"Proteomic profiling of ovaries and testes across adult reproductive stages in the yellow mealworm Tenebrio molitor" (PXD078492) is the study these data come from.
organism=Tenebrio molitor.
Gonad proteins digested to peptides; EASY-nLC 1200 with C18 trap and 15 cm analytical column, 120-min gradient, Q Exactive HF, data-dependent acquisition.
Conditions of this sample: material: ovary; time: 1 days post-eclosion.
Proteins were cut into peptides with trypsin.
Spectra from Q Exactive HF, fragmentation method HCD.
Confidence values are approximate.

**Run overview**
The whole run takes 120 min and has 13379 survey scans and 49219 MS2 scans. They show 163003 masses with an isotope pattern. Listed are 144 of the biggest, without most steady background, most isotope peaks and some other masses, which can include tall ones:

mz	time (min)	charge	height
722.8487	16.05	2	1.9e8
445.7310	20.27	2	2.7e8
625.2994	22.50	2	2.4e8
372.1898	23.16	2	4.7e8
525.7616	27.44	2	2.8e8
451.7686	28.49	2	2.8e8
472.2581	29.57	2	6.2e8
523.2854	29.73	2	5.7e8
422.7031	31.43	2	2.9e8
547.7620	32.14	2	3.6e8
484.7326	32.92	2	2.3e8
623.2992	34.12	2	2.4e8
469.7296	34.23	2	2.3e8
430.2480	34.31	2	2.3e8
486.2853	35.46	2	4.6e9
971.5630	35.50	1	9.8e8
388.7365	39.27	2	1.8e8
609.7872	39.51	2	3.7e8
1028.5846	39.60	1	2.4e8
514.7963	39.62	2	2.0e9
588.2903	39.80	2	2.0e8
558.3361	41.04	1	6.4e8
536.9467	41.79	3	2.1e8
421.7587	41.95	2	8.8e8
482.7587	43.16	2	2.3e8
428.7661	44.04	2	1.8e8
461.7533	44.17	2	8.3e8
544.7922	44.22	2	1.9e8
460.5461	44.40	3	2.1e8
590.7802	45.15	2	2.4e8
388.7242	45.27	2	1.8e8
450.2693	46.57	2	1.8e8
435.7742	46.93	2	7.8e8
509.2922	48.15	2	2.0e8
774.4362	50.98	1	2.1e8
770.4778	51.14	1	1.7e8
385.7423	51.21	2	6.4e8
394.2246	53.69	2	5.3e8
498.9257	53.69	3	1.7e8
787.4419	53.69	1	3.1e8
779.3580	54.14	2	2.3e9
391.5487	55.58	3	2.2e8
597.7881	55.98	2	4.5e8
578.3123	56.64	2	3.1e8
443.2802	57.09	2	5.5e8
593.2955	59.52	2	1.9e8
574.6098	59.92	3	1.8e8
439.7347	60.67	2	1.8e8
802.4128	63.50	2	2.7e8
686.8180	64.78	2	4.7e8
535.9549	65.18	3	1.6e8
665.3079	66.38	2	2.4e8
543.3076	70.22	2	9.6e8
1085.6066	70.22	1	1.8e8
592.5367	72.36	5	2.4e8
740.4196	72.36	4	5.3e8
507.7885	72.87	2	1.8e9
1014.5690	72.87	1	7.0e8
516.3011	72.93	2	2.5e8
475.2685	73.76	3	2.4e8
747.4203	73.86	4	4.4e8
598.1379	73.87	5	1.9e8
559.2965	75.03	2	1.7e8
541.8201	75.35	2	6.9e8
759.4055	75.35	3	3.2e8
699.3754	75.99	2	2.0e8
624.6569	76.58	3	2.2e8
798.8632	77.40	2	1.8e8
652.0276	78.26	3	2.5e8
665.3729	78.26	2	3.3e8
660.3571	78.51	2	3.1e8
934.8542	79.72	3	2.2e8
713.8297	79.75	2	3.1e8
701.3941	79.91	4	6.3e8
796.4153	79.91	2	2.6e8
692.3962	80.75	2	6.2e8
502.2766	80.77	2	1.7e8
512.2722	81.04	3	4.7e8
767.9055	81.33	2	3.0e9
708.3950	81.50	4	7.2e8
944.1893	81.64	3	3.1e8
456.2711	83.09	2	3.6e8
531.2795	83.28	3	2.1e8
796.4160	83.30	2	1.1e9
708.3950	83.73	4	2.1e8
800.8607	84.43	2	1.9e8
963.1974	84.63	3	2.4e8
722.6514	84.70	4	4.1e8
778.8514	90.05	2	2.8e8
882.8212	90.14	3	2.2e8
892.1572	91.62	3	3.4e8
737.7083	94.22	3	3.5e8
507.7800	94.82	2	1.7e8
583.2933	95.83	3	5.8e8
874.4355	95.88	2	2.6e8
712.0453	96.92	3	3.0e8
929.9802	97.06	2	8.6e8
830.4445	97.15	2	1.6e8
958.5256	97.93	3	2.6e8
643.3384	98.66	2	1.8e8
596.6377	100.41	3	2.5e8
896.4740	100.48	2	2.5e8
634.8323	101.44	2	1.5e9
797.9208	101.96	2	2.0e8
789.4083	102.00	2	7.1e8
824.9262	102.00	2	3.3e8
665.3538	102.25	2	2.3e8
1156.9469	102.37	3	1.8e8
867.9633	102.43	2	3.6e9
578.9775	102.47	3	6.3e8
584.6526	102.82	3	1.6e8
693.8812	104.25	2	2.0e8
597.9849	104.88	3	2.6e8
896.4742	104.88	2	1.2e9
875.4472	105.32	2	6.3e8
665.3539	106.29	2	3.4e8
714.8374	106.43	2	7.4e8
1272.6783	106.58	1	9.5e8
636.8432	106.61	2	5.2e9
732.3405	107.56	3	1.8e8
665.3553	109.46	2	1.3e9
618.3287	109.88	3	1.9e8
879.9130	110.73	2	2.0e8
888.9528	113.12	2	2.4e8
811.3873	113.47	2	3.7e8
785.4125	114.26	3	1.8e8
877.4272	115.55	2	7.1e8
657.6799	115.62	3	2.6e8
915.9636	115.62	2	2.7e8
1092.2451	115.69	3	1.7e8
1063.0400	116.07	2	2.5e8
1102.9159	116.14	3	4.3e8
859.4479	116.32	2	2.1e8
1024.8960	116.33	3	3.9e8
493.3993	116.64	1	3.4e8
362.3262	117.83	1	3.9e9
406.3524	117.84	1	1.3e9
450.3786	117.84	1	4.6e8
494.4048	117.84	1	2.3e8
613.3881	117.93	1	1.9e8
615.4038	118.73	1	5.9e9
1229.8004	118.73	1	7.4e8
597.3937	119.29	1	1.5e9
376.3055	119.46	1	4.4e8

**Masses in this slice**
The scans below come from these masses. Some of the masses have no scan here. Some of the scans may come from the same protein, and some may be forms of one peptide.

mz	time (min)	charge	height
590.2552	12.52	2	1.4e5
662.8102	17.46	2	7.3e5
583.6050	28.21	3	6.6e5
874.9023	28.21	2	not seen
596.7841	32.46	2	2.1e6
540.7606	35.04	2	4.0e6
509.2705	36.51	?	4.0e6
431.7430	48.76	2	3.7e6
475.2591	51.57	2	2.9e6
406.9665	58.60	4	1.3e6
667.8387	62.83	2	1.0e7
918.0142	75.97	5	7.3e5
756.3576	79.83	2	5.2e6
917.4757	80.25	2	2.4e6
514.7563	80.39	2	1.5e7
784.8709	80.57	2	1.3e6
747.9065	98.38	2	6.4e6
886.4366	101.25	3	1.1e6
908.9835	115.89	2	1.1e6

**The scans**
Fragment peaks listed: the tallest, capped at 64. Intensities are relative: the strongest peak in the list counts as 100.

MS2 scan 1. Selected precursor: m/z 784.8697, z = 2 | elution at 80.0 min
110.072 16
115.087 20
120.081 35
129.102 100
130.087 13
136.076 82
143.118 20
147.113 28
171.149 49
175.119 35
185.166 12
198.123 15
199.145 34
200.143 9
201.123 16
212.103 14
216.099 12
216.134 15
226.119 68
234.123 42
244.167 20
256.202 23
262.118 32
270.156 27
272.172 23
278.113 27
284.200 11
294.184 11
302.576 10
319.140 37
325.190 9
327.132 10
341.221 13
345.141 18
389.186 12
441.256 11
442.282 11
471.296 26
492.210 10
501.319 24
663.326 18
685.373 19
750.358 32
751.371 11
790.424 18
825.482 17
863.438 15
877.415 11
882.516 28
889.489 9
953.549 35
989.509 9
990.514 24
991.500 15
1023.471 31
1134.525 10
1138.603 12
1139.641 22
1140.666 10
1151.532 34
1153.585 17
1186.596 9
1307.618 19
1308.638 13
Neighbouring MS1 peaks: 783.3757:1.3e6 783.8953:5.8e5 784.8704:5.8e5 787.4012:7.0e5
Best hit: (cam)-GFGVQC(cam)LSGTGC(cam)LR (70%)
Interpreted peaks: y1 at 175.12, y6 at 663.33, y7 at 750.36, y8 at 863.44, y9 at 1023.47, y10 at 1151.53, y12 at 1307.62, b2 at 262.12, b3 at 319.14, a2 at 234.12, int. GTG at 216.10, imm(F) at 120.08

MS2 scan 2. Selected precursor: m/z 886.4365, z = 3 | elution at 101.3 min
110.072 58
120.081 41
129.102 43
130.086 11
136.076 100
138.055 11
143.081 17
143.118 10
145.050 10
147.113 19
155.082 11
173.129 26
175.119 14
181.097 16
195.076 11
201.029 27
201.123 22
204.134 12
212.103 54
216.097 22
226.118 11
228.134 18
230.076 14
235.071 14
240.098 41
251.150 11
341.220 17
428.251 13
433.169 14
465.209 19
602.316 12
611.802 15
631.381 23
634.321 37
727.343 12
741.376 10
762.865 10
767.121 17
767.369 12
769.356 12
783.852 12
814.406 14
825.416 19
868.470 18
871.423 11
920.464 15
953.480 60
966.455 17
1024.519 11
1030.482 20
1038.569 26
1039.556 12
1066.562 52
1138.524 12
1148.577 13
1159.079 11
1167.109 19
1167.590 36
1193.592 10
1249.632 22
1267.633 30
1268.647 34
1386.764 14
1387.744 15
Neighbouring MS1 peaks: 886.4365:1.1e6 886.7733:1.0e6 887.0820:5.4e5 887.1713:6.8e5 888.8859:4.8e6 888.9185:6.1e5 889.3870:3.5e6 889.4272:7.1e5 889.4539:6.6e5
Best hit: not identified

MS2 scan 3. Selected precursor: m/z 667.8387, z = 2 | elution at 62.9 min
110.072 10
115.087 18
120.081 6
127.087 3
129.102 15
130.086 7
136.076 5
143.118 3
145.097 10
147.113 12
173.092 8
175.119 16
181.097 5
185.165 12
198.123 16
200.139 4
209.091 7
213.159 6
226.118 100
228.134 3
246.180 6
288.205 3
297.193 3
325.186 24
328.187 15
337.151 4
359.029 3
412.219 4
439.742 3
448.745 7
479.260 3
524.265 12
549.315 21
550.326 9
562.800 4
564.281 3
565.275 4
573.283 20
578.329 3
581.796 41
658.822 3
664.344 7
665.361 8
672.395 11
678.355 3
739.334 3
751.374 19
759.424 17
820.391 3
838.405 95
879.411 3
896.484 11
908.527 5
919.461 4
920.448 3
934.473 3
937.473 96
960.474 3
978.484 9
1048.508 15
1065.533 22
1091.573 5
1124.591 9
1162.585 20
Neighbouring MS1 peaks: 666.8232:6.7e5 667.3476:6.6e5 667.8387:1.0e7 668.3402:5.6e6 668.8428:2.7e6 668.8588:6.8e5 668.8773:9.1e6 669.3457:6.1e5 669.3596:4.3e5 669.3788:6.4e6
Best hit: ATPQVSSDNFLR (75%)
Interpreted peaks: y1 at 175.12, y2 at 288.21, y4 at 549.32, y5 at 664.34, y6 at 751.37, y7 at 838.41, y8 at 937.47, y9 at 1065.53, y10 at 1162.59, y10^2+ at 581.80, b2 at 173.09, y7-18 at 820.39, y8-18 at 919.46, y8-17 at 920.45, y9-17 at 1048.51, y9-18^2+ at 524.27, y10-17^2+ at 573.28, b5-18 at 479.26, a2 at 145.10, int. PQ-28 at 198.12, int. QV-28 at 200.14, int. PQ at 226.12, int. QV at 228.13, int. PQV at 325.19, int. PQVS at 412.22, imm(F) at 120.08

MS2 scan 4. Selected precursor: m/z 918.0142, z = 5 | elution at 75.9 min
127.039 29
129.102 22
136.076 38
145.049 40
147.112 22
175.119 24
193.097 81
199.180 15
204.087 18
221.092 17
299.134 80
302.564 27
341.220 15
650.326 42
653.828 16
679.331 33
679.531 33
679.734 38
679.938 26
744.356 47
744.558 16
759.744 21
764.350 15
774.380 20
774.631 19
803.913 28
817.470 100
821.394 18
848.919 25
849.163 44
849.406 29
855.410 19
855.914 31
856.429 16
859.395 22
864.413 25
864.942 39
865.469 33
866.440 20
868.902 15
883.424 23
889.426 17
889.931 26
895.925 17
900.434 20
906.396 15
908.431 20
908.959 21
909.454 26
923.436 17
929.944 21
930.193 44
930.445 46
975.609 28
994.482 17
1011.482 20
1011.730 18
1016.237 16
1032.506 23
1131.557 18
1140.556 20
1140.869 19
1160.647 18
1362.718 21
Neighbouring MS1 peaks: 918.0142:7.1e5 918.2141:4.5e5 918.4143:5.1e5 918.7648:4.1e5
Best hit: unassigned

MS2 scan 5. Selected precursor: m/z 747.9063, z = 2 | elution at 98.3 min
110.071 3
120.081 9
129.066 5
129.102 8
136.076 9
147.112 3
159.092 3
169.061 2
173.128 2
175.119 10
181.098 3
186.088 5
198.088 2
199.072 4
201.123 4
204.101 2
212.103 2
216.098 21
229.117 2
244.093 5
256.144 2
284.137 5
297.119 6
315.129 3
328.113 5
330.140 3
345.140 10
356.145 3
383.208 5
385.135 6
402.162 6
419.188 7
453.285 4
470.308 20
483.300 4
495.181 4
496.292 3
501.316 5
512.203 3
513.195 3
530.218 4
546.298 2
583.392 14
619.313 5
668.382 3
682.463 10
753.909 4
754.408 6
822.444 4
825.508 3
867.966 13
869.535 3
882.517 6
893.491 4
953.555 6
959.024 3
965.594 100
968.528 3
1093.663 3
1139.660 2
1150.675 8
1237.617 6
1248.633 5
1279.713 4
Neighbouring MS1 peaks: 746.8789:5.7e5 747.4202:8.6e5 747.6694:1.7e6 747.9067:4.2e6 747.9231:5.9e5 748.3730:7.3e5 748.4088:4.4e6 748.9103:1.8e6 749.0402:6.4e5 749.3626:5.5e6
Best hit: TNEGQPWVLPVVR (99%)
Interpreted peaks: y1 at 175.12, y4 at 470.31, y5 at 583.39, y6 at 682.46, y8 at 965.59, y8^2+ at 483.30, y10 at 1150.68, y11 at 1279.71, b2 at 216.10, b3 at 345.14, b4 at 402.16, b5 at 530.22, y4-17 at 453.29, b2-18 at 198.09, b2-17 at 199.07, b3-17 at 328.11, b4-17 at 385.14, b5-17 at 513.20, int. GQ at 186.09, int. NE at 244.09, int. PW-28 at 256.14, int. PW at 284.14, int. EGQ-18 at 297.12, int. EGQ at 315.13, int. PWV at 383.21, int. PWVL at 496.29, imm(W) at 159.09

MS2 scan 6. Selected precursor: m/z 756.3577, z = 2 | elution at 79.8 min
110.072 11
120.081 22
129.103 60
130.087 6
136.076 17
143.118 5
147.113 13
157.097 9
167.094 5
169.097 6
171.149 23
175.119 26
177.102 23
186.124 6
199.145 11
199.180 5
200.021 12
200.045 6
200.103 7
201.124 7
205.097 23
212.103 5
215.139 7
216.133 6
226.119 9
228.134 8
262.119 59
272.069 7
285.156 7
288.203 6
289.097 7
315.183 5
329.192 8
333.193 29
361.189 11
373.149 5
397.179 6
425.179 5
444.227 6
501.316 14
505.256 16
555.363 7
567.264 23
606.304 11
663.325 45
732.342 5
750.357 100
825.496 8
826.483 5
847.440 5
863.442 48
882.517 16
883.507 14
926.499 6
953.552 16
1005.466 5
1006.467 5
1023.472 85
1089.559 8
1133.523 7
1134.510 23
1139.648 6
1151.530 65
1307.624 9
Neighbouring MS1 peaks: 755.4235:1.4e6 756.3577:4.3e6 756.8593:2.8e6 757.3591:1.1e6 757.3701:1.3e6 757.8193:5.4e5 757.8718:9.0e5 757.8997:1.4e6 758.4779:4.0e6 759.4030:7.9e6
Best hit: GFGVQC(cam)LSGTGC(cam)LR (99%)
Interpreted peaks: y1 at 175.12, y2 at 288.20, y4 at 505.26, y5 at 606.30, y6 at 663.33, y7 at 750.36, y8 at 863.44, y9 at 1023.47, y10 at 1151.53, y12 at 1307.62, b2 at 205.10, b3 at 262.12, b4 at 361.19, y7-18 at 732.34, y9-18 at 1005.47, y10-18 at 1133.52, y10-17 at 1134.51, y10-18^2+ at 567.26, a2 at 177.10, a4 at 333.19, int. GV-28 at 129.10, int. GV at 157.10, int. LS at 201.12, int. VQ at 228.13, int. GVQ at 285.16, int. QC(cam) at 289.10, imm(F) at 120.08, y9-18 M+1 at 1006.47

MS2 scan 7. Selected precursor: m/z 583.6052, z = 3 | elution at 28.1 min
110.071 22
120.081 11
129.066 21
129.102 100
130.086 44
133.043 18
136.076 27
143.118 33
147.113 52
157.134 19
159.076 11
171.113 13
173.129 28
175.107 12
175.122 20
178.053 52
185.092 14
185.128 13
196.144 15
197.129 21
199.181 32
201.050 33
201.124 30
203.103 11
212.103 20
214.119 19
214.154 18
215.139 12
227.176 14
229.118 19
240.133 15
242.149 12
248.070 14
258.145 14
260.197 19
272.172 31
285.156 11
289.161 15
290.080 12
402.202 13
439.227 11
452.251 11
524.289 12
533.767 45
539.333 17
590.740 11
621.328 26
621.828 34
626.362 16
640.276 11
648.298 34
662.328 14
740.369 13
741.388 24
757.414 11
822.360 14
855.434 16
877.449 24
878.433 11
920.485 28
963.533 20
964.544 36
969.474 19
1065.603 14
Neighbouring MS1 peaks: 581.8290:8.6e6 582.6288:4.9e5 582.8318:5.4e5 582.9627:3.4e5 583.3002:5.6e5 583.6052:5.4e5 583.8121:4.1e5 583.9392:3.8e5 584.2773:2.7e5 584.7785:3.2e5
Best hit: QIVEVC(cam)EENDKEEK (90%)
Interpreted peaks: y1 at 147.11, y3^2+ at 203.10, y9^2+ at 590.74, y10^2+ at 640.28, b2 at 242.15, y1-18 at 129.10, y1-17 at 130.09, y2-18 at 258.15, b4-18 at 452.25, a2 at 214.15, imm(C(cam)) at 133.04

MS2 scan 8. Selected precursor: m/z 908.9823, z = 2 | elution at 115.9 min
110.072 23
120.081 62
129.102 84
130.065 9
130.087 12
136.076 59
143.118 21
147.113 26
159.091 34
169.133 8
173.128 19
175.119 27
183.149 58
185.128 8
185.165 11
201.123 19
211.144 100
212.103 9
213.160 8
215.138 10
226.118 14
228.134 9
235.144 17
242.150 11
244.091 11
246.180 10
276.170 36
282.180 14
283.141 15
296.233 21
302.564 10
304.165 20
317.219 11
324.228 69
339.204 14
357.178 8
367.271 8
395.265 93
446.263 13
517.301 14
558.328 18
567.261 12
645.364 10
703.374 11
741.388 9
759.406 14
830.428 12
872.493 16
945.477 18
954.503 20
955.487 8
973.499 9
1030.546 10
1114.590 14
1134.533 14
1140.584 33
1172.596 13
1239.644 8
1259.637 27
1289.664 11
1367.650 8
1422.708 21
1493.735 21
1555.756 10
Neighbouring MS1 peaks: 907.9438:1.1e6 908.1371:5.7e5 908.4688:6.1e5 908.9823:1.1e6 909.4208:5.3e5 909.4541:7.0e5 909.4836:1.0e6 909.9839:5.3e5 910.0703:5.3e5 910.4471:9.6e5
Best hit: unidentified

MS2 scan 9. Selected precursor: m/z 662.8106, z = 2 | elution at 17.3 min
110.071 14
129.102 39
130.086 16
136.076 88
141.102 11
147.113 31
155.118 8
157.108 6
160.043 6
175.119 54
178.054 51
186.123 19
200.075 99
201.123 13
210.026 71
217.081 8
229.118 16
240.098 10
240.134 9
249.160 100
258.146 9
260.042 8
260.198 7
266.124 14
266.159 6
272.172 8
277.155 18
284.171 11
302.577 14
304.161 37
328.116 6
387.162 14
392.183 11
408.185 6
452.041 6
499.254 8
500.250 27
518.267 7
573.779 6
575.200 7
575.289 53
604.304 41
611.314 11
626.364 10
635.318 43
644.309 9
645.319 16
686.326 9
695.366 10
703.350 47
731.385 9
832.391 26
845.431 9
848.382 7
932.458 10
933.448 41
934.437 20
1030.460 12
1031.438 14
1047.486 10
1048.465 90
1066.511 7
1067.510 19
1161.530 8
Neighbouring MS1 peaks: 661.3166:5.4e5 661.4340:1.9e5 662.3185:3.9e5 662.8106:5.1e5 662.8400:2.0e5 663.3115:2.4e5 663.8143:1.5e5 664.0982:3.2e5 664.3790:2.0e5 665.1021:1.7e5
Best hit: YIDTEQGGSQAR (99%)
Interpreted peaks: y1 at 175.12, y5 at 518.27, y6 at 575.29, y7 at 703.35, y8 at 832.39, y9 at 933.45, y10 at 1048.47, b2 at 277.16, b3 at 392.18, y1-18 at 157.11, y7-17 at 686.33, y8-17^2+ at 408.19, y10-18 at 1030.46, y10-17 at 1031.44, a2 at 249.16, int. ID-28 at 201.12, int. DT at 217.08, int. ID at 229.12, imm(Y) at 136.08

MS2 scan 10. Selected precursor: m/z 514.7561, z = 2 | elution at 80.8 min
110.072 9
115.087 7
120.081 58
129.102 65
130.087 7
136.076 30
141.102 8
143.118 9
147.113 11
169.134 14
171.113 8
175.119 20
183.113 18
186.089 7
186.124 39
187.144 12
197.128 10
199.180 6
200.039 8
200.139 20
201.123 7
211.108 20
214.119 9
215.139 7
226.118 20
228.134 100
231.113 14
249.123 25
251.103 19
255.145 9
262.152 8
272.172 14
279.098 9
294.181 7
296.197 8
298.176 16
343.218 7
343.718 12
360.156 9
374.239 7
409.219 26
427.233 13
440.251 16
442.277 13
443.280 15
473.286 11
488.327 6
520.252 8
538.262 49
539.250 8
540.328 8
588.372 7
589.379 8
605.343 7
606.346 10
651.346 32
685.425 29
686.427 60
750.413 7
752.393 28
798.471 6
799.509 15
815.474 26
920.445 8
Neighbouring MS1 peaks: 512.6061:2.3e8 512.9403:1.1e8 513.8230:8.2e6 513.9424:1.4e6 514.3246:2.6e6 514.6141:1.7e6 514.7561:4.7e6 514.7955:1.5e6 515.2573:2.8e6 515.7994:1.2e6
Best hit: DYVLSEFR (95%)
Interpreted peaks: y1 at 175.12, y4 at 538.26, y5 at 651.35, y6 at 750.41, b2 at 279.10, y4-18 at 520.25, b3-18 at 360.16, a2 at 251.10, imm(F) at 120.08, imm(Y) at 136.08

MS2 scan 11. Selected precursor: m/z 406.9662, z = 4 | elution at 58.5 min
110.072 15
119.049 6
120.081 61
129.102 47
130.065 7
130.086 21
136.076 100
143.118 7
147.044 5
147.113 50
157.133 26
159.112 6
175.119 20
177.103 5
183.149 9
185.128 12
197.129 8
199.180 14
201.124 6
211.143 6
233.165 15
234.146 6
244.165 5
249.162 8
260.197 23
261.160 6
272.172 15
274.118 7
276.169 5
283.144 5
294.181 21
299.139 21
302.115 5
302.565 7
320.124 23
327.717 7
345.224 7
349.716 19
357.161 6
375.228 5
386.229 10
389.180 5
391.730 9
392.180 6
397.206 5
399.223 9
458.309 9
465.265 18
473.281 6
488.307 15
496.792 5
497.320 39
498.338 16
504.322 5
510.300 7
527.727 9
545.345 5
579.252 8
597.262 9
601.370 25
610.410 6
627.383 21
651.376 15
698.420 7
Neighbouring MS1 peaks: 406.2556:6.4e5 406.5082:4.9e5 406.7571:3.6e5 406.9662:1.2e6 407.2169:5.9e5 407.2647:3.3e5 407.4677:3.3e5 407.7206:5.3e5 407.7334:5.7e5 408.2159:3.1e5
Best hit: SVHGDTVFGDLPKPR (99%)
Interpreted peaks: y1 at 175.12, y2 at 272.17, y4 at 497.32, y4^2+ at 249.16, y5 at 610.41, y7^2+ at 391.73, y8^2+ at 465.27, b6 at 597.26, b6^2+ at 299.14, b6-18 at 579.25, a2 at 159.11, int. FGD at 320.12, imm(H) at 110.07, imm(F) at 120.08

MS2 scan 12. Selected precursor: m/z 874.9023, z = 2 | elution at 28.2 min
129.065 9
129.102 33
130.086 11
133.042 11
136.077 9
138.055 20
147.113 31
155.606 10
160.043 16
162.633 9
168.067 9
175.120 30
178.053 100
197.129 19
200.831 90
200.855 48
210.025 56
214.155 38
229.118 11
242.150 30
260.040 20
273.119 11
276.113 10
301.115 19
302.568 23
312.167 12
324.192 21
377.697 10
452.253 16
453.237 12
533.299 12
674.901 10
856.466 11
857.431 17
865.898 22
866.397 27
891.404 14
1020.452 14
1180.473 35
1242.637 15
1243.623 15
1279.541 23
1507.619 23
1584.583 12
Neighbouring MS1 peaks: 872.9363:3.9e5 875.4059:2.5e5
Best hit: QIVEVC(cam)EENDKEEK (99%)
Interpreted peaks: y1 at 147.11, y4 at 533.30, y7 at 891.40, y8 at 1020.45, y9 at 1180.47, y10 at 1279.54, b2 at 242.15, y1-18 at 129.10, y1-17 at 130.09, b3-17 at 324.19, b4-18 at 452.25, b4-17 at 453.24, a2 at 214.16, p-18^2+ at 865.90, p-17^2+ at 866.40, imm(C(cam)) at 133.04

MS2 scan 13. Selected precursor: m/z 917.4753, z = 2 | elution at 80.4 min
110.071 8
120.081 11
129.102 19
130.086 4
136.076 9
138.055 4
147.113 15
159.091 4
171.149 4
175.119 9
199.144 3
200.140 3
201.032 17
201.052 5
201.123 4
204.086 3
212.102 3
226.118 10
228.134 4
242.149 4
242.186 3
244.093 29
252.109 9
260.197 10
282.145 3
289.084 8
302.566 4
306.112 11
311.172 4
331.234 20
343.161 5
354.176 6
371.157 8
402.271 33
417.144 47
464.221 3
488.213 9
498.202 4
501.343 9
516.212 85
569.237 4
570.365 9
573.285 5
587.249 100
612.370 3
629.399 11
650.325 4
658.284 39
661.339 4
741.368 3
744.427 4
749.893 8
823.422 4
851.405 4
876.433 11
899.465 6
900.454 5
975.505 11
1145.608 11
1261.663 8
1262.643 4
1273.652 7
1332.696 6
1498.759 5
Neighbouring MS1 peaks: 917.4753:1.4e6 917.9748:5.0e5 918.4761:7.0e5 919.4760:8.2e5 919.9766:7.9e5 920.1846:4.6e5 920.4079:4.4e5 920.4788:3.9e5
Best hit: HNHIAPTVLGFGQEWK (90%)
Interpreted peaks: y1 at 147.11, y7 at 851.41, y11 at 1261.66, y12 at 1332.70, b2 at 252.11, b5 at 573.29, y1-18 at 129.10, y1-17 at 130.09, b3-18 at 371.16, imm(H) at 110.07, imm(F) at 120.08, imm(W) at 159.09

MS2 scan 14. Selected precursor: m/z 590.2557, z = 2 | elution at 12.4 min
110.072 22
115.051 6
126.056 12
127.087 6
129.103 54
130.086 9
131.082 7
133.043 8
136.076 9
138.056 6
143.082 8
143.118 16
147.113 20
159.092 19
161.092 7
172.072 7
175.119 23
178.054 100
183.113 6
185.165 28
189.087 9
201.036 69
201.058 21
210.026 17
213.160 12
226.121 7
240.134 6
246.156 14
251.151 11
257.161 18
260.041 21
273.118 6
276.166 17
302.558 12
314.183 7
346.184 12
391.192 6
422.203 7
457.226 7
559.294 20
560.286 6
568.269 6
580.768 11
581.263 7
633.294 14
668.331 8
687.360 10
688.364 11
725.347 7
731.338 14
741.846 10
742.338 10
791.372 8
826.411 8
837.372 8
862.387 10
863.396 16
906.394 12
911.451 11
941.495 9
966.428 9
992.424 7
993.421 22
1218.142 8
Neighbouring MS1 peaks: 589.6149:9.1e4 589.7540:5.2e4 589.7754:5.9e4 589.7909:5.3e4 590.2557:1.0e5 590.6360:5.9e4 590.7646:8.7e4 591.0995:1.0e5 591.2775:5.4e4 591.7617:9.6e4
Best hit: WSDGTNQDTR (90%)
Interpreted peaks: y1 at 175.12, y2 at 276.17, y3 at 391.19, y5 at 633.29, y7 at 791.37, y8 at 906.39, y9 at 993.42, imm(W) at 159.09

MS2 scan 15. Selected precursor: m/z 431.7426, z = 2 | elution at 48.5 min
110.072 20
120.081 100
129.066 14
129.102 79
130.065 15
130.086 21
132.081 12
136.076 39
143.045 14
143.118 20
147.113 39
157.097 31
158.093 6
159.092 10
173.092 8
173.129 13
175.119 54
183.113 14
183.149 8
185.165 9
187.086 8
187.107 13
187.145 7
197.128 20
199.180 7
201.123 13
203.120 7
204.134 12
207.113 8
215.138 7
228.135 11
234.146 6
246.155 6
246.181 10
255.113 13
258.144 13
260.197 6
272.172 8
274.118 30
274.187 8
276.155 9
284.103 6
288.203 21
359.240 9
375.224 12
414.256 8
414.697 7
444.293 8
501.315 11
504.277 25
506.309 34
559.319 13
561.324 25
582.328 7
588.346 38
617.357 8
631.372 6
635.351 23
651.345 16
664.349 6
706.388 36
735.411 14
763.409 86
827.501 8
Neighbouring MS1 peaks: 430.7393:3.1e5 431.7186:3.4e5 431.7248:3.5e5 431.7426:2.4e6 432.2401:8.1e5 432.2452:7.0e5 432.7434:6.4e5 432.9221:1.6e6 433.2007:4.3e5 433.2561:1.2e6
Best hit: VGAEFLAR (99%)
Interpreted peaks: y1 at 175.12, y2 at 246.16, y3 at 359.24, y4 at 506.31, y5 at 635.35, y6 at 706.39, y7 at 763.41, b2 at 157.10, b3 at 228.14, y1-17 at 158.09, a2 at 129.10, int. GA at 129.07, imm(F) at 120.08

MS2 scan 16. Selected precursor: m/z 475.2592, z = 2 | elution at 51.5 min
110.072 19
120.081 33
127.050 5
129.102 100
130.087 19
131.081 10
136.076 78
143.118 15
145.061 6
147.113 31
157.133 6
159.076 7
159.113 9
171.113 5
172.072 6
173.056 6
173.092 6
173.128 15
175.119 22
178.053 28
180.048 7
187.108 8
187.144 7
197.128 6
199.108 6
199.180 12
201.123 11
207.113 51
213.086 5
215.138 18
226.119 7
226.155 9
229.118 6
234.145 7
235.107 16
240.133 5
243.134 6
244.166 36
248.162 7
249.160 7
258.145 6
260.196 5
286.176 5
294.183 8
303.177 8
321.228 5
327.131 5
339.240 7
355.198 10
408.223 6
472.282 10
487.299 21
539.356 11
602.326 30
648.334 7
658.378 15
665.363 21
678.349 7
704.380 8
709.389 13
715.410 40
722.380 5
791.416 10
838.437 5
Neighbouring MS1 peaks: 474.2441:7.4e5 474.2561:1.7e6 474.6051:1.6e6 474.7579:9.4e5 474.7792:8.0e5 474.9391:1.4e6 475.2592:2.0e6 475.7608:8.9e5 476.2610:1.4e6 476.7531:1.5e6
Best hit: AYLDQALR (95%)
Interpreted peaks: y1 at 175.12, y4 at 487.30, y5 at 602.33, y6 at 715.41, b2 at 235.11, a2 at 207.11, imm(Y) at 136.08

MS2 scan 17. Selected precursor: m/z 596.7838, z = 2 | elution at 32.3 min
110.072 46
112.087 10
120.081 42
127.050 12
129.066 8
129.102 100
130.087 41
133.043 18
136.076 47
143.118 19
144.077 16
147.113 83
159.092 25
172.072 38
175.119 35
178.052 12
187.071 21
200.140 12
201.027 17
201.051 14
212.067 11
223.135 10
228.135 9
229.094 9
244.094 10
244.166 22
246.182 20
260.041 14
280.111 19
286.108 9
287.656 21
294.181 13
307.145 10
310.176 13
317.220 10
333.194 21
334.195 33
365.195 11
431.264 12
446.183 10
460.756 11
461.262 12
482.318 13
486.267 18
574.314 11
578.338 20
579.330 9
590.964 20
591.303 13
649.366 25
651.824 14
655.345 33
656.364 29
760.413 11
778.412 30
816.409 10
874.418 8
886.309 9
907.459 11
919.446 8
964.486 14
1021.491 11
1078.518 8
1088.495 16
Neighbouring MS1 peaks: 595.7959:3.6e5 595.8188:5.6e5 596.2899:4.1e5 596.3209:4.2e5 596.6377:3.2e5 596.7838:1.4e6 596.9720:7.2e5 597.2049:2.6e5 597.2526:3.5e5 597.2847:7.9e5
Best hit: NGGGEEAFNGLK (75%)
Interpreted peaks: y1 at 147.11, y3 at 317.22, y4 at 431.26, y5 at 578.34, y6 at 649.37, y7 at 778.41, y8 at 907.46, y9 at 964.49, y10 at 1021.49, y11 at 1078.52, b2 at 172.07, b3 at 229.09, y1-18 at 129.10, y1-17 at 130.09, y7-18 at 760.41, b3-17 at 212.07, a2 at 144.08, int. GGE at 244.09, imm(F) at 120.08

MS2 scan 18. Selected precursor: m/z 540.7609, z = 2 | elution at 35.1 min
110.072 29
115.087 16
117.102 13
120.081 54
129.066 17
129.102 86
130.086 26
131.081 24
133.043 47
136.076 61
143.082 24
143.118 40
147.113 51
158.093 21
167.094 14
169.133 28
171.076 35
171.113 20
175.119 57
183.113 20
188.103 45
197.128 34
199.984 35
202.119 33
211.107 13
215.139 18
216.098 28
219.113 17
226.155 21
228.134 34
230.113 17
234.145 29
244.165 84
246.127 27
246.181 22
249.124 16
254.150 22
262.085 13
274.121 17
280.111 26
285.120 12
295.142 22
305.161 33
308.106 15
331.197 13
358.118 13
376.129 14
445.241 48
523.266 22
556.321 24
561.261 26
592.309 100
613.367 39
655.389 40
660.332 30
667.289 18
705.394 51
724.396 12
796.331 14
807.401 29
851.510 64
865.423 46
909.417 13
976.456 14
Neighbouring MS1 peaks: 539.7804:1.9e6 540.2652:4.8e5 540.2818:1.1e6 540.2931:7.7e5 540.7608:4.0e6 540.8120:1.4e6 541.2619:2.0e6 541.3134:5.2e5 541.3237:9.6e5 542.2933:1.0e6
Best hit: NTC(cam)IFGGSPK (99%)
Interpreted peaks: y1 at 147.11, y2 at 244.17, y3 at 331.20, y5 at 445.24, y6 at 592.31, y7 at 705.39, y8 at 865.42, b2 at 216.10, b3 at 376.13, y1-18 at 129.10, y1-17 at 130.09, y2-18 at 226.16, b3-18 at 358.12, a2 at 188.10, imm(F) at 120.08, imm(C(cam)) at 133.04

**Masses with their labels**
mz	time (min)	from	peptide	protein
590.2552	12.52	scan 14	WSDGTNQDTR	Fe2OG dioxygenase domain-containing protein (A0A8J6HIH3)
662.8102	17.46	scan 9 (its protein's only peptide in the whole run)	YIDTEQGGSQAR	Vesicular inhibitory amino acid transporter (A0A8J6L9R8) (rests on one peptide)
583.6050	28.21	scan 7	QIVEVC(cam)EENDKEEK	RNA helicase (A0A8J6HK25)
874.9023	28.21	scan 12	QIVEVC(cam)EENDKEEK	RNA helicase (A0A8J6HK25)
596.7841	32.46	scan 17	NGGGEEAFNGLK (uncertain)	-
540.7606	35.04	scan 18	NTC(cam)IFGGSPK	RNA helicase (A0A8J6HK25)
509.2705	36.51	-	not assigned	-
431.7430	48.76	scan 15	VGAEFLAR	Aspartate aminotransferase (A0A8J6HDC4)
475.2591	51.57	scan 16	AYLDQALR	Fe2OG dioxygenase domain-containing protein (A0A8J6HIH3)
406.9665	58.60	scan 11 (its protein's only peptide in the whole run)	SVHGDTVFGDLPKPR	Ubiquitin-protein ligase E3A (A0A8J6LBJ5) (rests on one peptide)
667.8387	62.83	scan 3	ATPQVSSDNFLR (uncertain)	-
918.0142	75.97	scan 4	not assigned	-
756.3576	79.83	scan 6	GFGVQC(cam)LSGTGC(cam)LR	Aspartate aminotransferase (A0A8J6HDC4)
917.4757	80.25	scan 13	HNHIAPTVLGFGQEWK	Fe2OG dioxygenase domain-containing protein (A0A8J6HIH3)
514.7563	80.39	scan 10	DYVLSEFR	RNA helicase (A0A8J6HK25)
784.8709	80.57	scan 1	(cam)-GFGVQC(cam)LSGTGC(cam)LR (uncertain)	Aspartate aminotransferase (A0A8J6HDC4), if the peptide is right
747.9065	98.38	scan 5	TNEGQPWVLPVVR	Aspartate aminotransferase (A0A8J6HDC4)
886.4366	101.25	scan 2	not assigned	-
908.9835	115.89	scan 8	not assigned	-

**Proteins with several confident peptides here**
- Scans 5, 6 and 15: 3 peptides of Aspartate aminotransferase (GEV33_010171, A0A8J6HDC4). These scans cover residues 40-52 and 98-119 of its 1537 residues. Scan 1 may belong here too.
- Scans 7, 10, 12 and 18: 3 peptides of RNA helicase (GEV33_006340, A0A8J6HK25). These scans cover residues 183-192, 300-313 and 366-373 of its 675 residues.
- Scans 13, 14 and 16: 3 peptides of Fe2OG dioxygenase domain-containing protein (GEV33_007829, A0A8J6HIH3). These scans cover residues 77-92, 215-222 and 792-801 of its 3731 residues.